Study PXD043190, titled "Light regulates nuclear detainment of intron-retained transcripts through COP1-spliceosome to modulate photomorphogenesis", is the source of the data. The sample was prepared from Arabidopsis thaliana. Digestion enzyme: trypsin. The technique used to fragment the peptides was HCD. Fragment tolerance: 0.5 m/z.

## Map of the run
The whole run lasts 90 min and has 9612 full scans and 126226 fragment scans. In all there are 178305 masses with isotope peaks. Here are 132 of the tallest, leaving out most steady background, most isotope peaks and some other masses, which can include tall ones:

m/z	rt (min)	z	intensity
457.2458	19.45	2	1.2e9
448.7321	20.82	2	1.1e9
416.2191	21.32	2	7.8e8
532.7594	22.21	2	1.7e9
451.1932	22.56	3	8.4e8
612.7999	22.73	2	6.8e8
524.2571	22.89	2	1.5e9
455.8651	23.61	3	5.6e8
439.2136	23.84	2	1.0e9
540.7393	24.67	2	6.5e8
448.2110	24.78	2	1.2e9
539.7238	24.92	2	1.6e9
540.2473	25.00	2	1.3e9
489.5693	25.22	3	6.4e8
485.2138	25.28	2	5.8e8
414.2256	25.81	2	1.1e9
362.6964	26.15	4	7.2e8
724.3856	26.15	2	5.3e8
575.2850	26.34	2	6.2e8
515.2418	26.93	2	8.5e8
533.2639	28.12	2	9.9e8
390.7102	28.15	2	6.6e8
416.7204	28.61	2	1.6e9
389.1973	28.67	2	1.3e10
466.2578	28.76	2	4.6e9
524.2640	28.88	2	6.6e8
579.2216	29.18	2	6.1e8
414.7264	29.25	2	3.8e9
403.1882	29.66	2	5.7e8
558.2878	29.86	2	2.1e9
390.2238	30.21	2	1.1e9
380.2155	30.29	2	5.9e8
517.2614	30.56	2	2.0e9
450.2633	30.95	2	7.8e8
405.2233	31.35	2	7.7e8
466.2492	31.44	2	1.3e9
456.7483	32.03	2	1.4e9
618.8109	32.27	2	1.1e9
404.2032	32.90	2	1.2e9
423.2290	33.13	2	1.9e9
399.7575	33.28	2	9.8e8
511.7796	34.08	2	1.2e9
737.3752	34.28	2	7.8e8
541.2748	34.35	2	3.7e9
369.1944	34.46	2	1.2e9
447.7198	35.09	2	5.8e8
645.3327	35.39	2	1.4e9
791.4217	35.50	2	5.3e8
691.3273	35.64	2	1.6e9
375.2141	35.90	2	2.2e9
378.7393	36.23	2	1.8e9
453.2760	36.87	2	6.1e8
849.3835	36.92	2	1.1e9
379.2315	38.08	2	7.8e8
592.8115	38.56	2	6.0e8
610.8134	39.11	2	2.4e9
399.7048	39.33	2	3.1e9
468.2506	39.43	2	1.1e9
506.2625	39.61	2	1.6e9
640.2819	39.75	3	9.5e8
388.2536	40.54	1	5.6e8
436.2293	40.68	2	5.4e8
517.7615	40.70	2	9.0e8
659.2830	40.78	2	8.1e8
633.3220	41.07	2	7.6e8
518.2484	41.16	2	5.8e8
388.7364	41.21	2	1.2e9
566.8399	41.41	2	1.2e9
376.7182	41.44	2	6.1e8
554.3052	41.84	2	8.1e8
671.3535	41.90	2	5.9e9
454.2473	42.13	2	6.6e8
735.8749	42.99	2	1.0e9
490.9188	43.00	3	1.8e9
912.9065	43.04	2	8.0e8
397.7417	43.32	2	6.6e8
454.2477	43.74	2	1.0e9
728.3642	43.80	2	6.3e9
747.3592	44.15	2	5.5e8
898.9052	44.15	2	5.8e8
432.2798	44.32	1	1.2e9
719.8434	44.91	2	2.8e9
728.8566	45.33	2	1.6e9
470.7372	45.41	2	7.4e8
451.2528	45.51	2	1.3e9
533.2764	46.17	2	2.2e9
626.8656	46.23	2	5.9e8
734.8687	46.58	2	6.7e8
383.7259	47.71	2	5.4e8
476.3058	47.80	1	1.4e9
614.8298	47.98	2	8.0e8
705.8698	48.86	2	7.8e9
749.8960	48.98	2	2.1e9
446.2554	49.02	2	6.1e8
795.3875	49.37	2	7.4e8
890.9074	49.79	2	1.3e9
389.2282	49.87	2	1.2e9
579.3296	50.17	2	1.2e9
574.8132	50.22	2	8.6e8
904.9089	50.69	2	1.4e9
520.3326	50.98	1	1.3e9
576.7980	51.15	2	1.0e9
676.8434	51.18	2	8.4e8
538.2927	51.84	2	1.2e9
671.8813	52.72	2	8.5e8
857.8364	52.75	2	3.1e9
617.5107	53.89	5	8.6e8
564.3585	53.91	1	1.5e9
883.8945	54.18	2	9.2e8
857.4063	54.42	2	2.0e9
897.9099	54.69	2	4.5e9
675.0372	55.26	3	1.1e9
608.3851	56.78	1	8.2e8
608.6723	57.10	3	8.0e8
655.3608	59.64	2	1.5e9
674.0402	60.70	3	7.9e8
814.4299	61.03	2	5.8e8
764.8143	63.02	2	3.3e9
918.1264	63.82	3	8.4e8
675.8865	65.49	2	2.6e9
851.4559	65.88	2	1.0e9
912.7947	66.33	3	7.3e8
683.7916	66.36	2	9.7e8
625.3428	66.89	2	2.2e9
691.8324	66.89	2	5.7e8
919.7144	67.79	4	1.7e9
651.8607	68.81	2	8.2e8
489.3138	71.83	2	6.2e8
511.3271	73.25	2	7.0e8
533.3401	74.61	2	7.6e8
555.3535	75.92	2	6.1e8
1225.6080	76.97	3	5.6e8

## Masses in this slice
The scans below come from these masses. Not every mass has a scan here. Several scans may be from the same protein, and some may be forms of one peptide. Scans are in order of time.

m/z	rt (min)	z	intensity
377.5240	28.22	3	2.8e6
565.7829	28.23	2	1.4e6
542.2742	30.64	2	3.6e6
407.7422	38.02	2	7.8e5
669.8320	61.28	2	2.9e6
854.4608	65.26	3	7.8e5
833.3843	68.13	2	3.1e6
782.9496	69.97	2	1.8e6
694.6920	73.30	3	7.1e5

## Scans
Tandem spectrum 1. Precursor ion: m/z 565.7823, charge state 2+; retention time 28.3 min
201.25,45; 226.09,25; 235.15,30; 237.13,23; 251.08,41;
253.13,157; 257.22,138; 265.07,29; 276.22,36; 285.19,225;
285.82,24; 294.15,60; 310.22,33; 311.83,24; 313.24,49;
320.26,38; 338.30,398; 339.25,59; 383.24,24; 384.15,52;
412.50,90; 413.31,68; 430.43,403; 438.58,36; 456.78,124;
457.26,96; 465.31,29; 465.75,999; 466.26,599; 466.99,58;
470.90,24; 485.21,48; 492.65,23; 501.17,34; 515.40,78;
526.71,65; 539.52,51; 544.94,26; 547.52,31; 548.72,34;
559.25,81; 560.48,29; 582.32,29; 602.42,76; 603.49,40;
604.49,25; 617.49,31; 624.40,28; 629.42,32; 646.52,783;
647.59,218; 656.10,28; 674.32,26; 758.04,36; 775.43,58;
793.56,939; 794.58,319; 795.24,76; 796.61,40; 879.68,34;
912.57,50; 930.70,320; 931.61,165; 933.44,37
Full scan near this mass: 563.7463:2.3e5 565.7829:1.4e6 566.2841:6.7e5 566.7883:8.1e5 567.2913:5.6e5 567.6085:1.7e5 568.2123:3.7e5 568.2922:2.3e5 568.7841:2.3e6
Suggested sequence: TVHFSEPSAR - almost certain, 99%
From: Aminopeptidase P2 (APP2, Q8RY11)
Fragment ions: b2 201.25; b3-H2O 320.26; b3 338.30; y4-H2O 412.50; y4 430.43; y8++ 465.75; y5 559.25; y6-NH3 629.42; y6 646.52; y6 isotope 647.59; y7-H2O 775.43; y7 793.56; y7 isotope 794.58; y8-H2O 912.57; y8 930.70; y8 isotope 931.61

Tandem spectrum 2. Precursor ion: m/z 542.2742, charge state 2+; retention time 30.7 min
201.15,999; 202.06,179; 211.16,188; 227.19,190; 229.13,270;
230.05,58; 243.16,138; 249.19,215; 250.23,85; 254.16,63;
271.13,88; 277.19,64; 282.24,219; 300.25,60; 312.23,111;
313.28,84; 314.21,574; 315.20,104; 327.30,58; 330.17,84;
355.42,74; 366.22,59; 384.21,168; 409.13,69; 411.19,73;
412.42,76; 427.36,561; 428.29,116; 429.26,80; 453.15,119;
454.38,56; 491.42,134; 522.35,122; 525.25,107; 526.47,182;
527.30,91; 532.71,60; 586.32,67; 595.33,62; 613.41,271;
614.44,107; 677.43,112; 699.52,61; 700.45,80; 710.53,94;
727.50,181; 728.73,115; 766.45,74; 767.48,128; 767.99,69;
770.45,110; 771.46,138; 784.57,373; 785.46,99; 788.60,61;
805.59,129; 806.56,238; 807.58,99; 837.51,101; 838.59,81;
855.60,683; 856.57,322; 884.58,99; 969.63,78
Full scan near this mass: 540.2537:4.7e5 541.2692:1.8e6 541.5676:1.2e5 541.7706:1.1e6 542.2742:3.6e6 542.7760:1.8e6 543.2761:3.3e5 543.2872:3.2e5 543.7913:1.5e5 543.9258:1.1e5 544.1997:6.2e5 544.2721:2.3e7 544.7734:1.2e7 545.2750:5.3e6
Suggested sequence: EVAGNSVISAH - almost certain, 99%
From: Starch synthase 3, chloroplastic/amyloplastic (SS3, F4IAG2)
Fragment ions: a2 201.15; b2-H2O 211.16; y2 227.19; b2 229.13; b3-H2O 282.24; b3 300.25; y3 314.21; y7-H2O++ 355.42; y4 427.36; y4 isotope 428.29; y5 526.47; y6 613.41; y6 isotope 614.44; y7 727.50; y8-H2O 766.45; y8-NH3 767.48; b8 770.45; y8 784.57; y8 isotope 785.46; y9-H2O 837.51; y9 855.60; y9 isotope 856.57

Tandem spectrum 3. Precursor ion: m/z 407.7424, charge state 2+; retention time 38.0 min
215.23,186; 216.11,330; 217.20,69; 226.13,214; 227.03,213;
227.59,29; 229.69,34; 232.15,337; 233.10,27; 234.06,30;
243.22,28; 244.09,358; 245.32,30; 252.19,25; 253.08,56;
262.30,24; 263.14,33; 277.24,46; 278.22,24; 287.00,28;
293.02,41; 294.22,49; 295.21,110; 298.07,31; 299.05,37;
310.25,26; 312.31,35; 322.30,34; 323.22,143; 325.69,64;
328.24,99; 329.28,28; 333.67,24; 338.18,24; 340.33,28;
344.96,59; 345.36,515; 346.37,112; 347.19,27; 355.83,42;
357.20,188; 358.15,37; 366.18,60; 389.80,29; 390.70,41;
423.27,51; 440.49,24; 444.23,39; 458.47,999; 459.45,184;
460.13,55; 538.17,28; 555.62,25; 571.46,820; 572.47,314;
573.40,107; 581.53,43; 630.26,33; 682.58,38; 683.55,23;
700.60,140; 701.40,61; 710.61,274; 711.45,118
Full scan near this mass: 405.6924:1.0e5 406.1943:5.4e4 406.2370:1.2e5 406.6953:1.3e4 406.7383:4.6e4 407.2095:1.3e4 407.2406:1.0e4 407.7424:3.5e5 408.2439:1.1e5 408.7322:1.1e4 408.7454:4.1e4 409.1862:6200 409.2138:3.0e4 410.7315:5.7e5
Suggested sequence: NELLIGR - about even, 45%; else NELILGR - about even, 45%; else ENILLGR - less likely, 5%
From: UDP-glycosyltransferase 87A2 (UGT87A2, O64733)
Fragment ions (top candidate): y2-NH3 215.23; a2 216.11; b2-H2O 226.13; y2 232.15; b2 244.09; y3-NH3 328.24; b3-NH3 340.33; y3 345.36; b3 357.20; b3 isotope 358.15; y4 458.47; y4 isotope 459.45; y5 571.46; y5 isotope 572.47; y6 700.60; y6 isotope 701.40

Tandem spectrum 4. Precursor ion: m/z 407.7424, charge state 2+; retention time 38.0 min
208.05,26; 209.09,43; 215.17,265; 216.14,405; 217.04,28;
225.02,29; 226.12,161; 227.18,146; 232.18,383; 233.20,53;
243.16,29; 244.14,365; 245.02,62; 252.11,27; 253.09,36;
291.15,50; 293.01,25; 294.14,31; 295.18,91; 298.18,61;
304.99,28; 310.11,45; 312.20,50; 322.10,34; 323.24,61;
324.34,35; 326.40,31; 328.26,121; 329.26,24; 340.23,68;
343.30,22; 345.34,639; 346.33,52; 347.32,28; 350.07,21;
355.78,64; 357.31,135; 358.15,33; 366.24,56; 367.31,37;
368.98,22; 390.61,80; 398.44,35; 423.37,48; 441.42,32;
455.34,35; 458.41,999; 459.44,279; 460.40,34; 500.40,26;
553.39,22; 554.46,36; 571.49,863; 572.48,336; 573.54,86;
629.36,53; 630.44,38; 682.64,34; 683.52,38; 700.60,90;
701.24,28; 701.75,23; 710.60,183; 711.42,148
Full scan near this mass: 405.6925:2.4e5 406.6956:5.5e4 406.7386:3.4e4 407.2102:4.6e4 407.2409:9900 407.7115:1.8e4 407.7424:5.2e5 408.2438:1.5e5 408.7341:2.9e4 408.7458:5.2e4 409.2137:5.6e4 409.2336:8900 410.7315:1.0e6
Suggested sequence: NELLIGR - about even, 45%; else NELILGR - about even, 45%; else ENILLGR - less likely, 10%
From: UDP-glycosyltransferase 87A2 (UGT87A2, O64733)
Fragment ions (top candidate): y2-NH3 215.17; a2 216.14; b2-H2O 226.12; y2 232.18; b2 244.14; y3-NH3 328.26; b3-NH3 340.23; y3 345.34; b3 357.31; b3 isotope 358.15; y4-NH3 441.42; y4 458.41; y4 isotope 459.44; y5-NH3 554.46; y5 571.49; y5 isotope 572.48; y6-NH3 683.52; y6 700.60

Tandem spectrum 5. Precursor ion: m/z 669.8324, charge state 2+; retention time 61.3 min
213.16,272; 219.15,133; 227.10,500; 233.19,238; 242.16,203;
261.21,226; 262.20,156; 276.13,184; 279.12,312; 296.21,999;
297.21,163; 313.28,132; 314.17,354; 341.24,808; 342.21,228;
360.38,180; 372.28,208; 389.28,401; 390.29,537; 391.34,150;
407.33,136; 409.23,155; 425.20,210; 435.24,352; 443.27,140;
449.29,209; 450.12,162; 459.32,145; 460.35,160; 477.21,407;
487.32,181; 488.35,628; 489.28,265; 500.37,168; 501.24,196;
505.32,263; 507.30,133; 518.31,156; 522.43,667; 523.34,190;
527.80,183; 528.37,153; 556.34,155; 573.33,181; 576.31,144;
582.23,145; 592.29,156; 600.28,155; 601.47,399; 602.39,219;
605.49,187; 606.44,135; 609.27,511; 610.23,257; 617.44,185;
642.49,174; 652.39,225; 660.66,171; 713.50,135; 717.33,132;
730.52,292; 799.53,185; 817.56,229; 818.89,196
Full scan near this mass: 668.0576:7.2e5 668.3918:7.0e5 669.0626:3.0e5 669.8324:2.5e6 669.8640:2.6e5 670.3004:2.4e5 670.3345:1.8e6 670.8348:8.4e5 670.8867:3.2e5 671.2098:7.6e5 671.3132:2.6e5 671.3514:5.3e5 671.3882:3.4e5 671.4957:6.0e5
Suggested sequence: VIQFLESPEYN - almost certain, 99%
From: ATPase GET3B (GET3B, A1L4Y1)
Fragment ions: b2 213.16; y2-NH3 279.12; y2 296.21; a3 313.28; b3 341.24; y3 425.20; a4 460.35; b4 488.35; b4 isotope 489.28; y4 522.43; y4 isotope 523.34; y5-NH3 592.29; b5 601.47; y5 609.27; y5 isotope 610.23; b6-NH3 713.50; b6 730.52; b7-H2O 799.53; b7 817.56

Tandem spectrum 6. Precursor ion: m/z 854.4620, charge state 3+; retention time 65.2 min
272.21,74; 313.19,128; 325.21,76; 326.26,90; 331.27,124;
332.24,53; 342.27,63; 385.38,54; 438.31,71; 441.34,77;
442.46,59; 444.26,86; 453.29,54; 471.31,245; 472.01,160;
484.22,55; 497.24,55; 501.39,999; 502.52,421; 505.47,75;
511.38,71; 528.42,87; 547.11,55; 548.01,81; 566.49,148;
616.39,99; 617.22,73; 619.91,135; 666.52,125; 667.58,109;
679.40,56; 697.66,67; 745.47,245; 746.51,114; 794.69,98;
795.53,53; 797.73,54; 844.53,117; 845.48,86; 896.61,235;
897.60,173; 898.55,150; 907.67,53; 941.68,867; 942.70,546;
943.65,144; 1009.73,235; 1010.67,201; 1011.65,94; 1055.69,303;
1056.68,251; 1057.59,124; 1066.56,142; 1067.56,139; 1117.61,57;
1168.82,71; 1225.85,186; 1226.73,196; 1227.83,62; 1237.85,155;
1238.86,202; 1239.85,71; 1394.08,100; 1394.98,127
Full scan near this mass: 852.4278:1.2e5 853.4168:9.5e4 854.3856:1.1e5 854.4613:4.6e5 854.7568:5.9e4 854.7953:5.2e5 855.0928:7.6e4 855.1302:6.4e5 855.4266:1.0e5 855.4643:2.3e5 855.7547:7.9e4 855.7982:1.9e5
Suggested sequence: GSWIKPGAVLIDVGINPVEDPSAAR - almost certain, 99%
From: Bifunctional protein FolD 4, chloroplastic (FOLD4, O65271)
Fragment ions: b3-H2O 313.19; b3 331.27; b4 444.26; y9++ 471.31; y5 501.39; y5 isotope 502.52; b10++ 505.47; y10++ 528.42; y6 616.39; b14++ 697.66; y7 745.47; y7 isotope 746.51; b8 797.73; y8 844.53; b9 896.61; b9 isotope 897.60; y9 941.68; y9 isotope 942.70; b10 1009.73; y10 1055.69; y10 isotope 1056.68; y11 1168.82; y12 1225.85; b12 1237.85

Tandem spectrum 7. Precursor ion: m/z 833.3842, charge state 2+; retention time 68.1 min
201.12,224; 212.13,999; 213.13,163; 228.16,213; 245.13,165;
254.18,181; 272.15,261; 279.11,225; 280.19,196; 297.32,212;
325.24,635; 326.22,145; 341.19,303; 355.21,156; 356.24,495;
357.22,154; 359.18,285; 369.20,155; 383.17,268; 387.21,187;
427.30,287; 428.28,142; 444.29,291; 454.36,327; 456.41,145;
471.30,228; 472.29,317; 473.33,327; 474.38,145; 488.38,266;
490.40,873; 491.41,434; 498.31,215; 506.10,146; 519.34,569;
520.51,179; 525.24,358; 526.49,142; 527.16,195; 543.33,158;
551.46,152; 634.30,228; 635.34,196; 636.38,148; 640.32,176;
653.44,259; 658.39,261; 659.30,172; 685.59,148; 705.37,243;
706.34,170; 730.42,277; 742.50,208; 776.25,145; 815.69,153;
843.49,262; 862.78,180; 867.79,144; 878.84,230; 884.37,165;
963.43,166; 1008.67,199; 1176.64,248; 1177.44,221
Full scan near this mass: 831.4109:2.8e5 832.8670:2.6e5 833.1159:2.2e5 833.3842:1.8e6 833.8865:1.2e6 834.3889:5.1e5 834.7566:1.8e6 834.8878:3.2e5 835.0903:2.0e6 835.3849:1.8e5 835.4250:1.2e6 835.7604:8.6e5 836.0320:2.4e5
Suggested sequence: AAESLADPEEYPNLF - almost certain, 99%
From: Coatomer subunit beta'-1 (At1g79990, Q9CAA0)
Fragment ions: b3-H2O 254.18; b3 272.15; y2 279.11; b4-H2O 341.19; b4 359.18; a5 444.29; b5-H2O 454.36; b5 472.29; y4-NH3 473.33; y4 490.40; b6-H2O 525.24; b6 543.33; b7-H2O 640.32; y5 653.44; b7 658.39; b9 884.37; y8 1008.67; b11 1176.64

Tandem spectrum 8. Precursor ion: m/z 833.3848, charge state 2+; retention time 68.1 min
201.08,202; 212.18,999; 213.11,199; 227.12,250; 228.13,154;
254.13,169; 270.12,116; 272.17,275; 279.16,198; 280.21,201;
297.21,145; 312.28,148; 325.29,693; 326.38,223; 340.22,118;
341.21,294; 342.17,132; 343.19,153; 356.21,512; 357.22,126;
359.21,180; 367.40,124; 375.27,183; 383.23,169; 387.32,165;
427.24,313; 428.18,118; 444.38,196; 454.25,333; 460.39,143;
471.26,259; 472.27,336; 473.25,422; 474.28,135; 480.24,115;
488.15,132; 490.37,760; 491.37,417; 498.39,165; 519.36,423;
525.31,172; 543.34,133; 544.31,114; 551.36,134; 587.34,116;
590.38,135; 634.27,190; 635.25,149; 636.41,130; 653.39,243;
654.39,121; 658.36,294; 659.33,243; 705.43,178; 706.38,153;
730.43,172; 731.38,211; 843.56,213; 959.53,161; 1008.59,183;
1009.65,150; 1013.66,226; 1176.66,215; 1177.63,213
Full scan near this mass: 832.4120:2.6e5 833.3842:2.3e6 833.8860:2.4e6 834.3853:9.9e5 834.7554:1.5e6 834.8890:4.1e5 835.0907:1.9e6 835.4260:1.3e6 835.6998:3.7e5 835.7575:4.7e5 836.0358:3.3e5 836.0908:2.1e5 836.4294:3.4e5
Same precursor as scan 7 and at about the same time. The peaks in common include that scan's b4, b5, b6, b7, y2, y4, y5 and y8.
Suggested sequence: AAESLADPEEYPNLF - almost certain, 99%
From: Coatomer subunit beta'-1 (At1g79990, Q9CAA0)
Fragment ions: b3-H2O 254.13; b3 272.17; y2 279.16; b4-H2O 341.21; b4 359.21; y3-H2O 375.27; a5 444.38; b5-H2O 454.25; b5 472.27; y4-NH3 473.25; y4-NH3 isotope 474.28; y4 490.37; b6-H2O 525.31; b6 543.34; y5 653.39; y5 isotope 654.39; b7 658.36; y8 1008.59; b11 or y10-H2O 1176.66

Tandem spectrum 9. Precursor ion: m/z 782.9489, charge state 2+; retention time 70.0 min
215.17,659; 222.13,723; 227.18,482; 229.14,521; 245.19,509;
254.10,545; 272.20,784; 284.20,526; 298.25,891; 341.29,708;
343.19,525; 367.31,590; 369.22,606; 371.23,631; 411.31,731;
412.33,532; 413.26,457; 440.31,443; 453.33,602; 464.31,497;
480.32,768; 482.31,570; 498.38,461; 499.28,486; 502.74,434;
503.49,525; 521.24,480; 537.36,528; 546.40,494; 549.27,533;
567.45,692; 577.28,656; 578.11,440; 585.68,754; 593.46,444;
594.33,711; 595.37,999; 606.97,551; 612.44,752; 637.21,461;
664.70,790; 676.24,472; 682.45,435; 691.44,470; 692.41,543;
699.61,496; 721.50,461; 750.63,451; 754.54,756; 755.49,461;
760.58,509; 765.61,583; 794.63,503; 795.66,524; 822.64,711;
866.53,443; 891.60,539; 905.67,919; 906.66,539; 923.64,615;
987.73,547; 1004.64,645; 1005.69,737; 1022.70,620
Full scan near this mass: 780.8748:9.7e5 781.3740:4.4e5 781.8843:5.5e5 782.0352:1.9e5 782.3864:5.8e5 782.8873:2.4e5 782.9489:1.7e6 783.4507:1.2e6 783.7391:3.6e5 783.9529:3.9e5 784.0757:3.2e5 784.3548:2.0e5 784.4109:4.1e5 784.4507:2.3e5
Suggested sequence: no peptide assigned

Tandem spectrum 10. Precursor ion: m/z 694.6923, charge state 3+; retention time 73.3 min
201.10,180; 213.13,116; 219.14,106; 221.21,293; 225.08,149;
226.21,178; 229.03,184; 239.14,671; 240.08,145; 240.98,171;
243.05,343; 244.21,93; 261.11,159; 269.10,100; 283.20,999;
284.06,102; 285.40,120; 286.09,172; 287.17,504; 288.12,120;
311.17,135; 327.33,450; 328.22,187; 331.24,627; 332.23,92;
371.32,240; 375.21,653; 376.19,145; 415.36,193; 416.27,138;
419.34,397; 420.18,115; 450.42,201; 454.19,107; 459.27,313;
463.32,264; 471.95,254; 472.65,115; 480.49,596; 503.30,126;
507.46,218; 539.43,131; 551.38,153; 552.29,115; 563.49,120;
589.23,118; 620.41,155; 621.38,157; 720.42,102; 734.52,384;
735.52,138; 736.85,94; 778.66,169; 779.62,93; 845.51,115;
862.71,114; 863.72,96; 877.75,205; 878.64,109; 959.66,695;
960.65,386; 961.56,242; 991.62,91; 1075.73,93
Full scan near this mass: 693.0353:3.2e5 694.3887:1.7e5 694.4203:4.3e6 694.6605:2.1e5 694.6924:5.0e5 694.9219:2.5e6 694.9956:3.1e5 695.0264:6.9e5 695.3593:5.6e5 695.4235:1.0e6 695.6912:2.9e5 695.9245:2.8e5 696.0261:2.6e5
Suggested sequence: VEGLSVYFLDPQNGLFQR - almost certain, 99%
From: Starch synthase 3, chloroplastic/amyloplastic (SS3, F4IAG2)
Fragment ions: b2 229.03; y3 450.42; y8++ 480.49; y4 563.49; y5 620.41; y6 734.52; y6 isotope 735.52; y7-NH3 845.51; y7 862.71; y8 959.66; y8 isotope 960.65

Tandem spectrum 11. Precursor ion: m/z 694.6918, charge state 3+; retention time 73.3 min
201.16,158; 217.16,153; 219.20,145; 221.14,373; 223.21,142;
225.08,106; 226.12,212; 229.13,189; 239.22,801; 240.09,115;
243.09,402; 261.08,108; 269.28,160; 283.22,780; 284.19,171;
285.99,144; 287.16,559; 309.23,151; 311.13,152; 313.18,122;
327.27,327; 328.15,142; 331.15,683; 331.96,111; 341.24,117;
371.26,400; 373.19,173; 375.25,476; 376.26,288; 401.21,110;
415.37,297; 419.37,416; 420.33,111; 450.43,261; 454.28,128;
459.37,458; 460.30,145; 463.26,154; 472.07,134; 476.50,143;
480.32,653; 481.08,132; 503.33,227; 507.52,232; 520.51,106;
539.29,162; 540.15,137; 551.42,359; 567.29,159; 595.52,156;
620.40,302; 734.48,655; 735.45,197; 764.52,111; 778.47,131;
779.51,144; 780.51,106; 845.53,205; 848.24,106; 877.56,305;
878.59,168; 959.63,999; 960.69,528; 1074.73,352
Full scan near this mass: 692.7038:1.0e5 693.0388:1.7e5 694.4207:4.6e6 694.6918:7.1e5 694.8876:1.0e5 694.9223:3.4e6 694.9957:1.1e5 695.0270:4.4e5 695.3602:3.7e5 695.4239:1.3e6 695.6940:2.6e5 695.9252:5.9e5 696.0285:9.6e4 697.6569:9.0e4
The same precursor as scan 10 and at about the same time. Recurring here: that scan's b2, y3, y5, y6, y8 and y8++.
Suggested sequence: VEGLSVYFLDPQNGLFQR - more likely than not, 70%
From: Starch synthase 3, chloroplastic/amyloplastic (SS3, F4IAG2), if the peptide is right
Fragment ions: a2 201.16; b2 229.13; y3 450.43; y8++ 480.32; y5 620.40; y6 734.48; y6 isotope 735.45; y7-NH3 845.53; b8-H2O 877.56; b8-H2O isotope 878.59; y8 959.63; y8 isotope 960.69; y9 1074.73

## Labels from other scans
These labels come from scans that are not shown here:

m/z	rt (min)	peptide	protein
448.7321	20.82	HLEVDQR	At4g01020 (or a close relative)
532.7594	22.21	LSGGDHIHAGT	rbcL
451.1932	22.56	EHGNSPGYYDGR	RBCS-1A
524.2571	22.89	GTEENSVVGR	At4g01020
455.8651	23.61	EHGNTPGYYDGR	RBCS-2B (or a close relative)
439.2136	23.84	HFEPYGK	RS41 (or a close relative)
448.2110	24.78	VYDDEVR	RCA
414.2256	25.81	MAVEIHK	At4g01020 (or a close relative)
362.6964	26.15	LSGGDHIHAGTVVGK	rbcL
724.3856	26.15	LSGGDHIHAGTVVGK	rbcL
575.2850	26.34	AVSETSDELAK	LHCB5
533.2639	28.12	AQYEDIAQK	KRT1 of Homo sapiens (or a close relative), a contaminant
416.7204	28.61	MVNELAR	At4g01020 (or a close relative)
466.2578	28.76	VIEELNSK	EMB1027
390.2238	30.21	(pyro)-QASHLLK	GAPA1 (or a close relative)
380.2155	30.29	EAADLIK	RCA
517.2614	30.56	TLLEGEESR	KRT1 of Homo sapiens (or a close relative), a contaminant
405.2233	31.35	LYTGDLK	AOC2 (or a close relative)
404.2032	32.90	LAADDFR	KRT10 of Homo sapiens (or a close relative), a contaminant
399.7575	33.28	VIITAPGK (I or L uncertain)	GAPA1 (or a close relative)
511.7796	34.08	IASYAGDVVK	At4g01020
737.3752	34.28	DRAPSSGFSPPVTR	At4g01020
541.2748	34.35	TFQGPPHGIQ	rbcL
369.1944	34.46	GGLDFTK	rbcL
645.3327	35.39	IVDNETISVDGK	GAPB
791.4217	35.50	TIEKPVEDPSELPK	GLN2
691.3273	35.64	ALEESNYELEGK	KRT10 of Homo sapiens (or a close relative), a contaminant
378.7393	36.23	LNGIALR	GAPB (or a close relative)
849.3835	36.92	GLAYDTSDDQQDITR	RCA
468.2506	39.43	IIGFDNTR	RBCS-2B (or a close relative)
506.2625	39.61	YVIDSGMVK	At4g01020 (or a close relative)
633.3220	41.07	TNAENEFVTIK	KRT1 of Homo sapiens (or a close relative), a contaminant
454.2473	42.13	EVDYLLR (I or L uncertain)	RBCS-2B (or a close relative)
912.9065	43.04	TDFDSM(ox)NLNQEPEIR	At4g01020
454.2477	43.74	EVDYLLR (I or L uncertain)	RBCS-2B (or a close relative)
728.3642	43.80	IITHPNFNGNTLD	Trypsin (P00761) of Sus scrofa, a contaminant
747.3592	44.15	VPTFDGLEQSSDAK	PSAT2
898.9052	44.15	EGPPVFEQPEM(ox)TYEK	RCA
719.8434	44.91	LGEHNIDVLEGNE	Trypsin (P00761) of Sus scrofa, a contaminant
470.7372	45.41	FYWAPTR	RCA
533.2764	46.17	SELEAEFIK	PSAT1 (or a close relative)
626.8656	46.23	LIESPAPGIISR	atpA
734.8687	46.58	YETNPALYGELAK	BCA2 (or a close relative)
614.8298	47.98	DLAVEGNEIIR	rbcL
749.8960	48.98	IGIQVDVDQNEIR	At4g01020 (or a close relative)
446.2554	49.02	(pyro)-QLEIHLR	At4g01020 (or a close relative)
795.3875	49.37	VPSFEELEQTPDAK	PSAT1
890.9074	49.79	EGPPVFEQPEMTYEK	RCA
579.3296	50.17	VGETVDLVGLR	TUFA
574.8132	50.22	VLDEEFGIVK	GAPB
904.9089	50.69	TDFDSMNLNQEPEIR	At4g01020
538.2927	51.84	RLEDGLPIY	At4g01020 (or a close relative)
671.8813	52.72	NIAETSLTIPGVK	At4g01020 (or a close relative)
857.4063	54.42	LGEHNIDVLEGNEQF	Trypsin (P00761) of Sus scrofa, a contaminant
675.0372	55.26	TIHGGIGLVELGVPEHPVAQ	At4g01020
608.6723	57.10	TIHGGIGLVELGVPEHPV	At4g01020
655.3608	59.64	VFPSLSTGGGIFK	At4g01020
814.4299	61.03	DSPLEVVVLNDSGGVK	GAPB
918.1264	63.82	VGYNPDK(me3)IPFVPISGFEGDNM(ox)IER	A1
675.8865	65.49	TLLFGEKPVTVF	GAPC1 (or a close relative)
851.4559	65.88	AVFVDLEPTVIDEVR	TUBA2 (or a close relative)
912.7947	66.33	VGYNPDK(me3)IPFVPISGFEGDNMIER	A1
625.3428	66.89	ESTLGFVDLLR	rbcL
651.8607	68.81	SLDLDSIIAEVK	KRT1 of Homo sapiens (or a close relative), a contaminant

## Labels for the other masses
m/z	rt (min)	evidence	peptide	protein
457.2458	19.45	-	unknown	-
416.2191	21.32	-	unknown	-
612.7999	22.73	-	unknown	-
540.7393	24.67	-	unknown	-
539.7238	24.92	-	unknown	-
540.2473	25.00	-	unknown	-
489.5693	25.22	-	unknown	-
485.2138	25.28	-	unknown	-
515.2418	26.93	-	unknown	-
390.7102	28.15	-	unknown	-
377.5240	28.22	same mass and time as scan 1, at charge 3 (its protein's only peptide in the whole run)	TVHFSEPSAR	APP2 (rests on one peptide)
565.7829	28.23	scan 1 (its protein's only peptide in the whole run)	TVHFSEPSAR	APP2 (rests on one peptide)
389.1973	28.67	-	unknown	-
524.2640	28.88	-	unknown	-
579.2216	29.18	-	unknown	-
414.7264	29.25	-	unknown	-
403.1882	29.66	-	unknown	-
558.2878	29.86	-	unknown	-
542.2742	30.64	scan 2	EVAGNSVISAH	SS3
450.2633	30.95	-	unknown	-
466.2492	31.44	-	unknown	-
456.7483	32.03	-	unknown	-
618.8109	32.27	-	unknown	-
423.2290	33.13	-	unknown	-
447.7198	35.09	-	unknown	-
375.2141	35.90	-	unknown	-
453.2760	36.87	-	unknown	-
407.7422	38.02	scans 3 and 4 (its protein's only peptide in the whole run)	NELLIGR (I or L uncertain)	UGT87A2 (rests on one peptide)
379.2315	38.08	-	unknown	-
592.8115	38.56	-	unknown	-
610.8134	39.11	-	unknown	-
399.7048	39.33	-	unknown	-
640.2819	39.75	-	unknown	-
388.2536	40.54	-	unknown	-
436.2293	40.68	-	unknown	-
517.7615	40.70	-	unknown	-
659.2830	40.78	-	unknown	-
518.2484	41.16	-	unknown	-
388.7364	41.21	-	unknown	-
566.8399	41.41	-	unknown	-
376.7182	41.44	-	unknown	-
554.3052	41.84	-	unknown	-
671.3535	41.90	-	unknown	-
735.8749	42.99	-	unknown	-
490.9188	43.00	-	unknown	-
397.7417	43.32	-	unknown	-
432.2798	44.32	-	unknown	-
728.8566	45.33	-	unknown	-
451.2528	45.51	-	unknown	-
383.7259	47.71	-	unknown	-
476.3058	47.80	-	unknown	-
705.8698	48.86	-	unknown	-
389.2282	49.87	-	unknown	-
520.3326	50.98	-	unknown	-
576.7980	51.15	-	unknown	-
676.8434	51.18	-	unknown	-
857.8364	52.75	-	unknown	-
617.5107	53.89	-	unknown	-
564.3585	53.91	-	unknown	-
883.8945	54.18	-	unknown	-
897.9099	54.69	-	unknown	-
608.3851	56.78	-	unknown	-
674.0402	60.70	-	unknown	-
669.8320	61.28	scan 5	VIQFLESPEYN	GET3B
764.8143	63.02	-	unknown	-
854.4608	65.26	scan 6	GSWIKPGAVLIDVGINPVEDPSAAR	FOLD4
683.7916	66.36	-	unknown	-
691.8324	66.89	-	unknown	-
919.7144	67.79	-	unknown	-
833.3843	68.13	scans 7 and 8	AAESLADPEEYPNLF	At1g79990
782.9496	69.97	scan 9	unknown	-
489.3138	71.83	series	probably a PEG-type polymer or detergent, in a series 44.026 Da apart in neutral mass	-
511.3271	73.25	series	probably a PEG-type polymer or detergent, in a series 44.026 Da apart in neutral mass	-
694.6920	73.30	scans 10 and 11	VEGLSVYFLDPQNGLFQR	SS3
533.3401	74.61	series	probably a PEG-type polymer or detergent, in a series 44.026 Da apart in neutral mass	-
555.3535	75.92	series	probably a PEG-type polymer or detergent, in a series 44.026 Da apart in neutral mass	-
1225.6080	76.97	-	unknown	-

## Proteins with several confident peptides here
- Scans 2 and 10: 2 peptides of Starch synthase 3, chloroplastic/amyloplastic (SS3, F4IAG2). These scans cover residues 668-685 and 781-791 of its 1042 residues. Scan 11 may belong here too.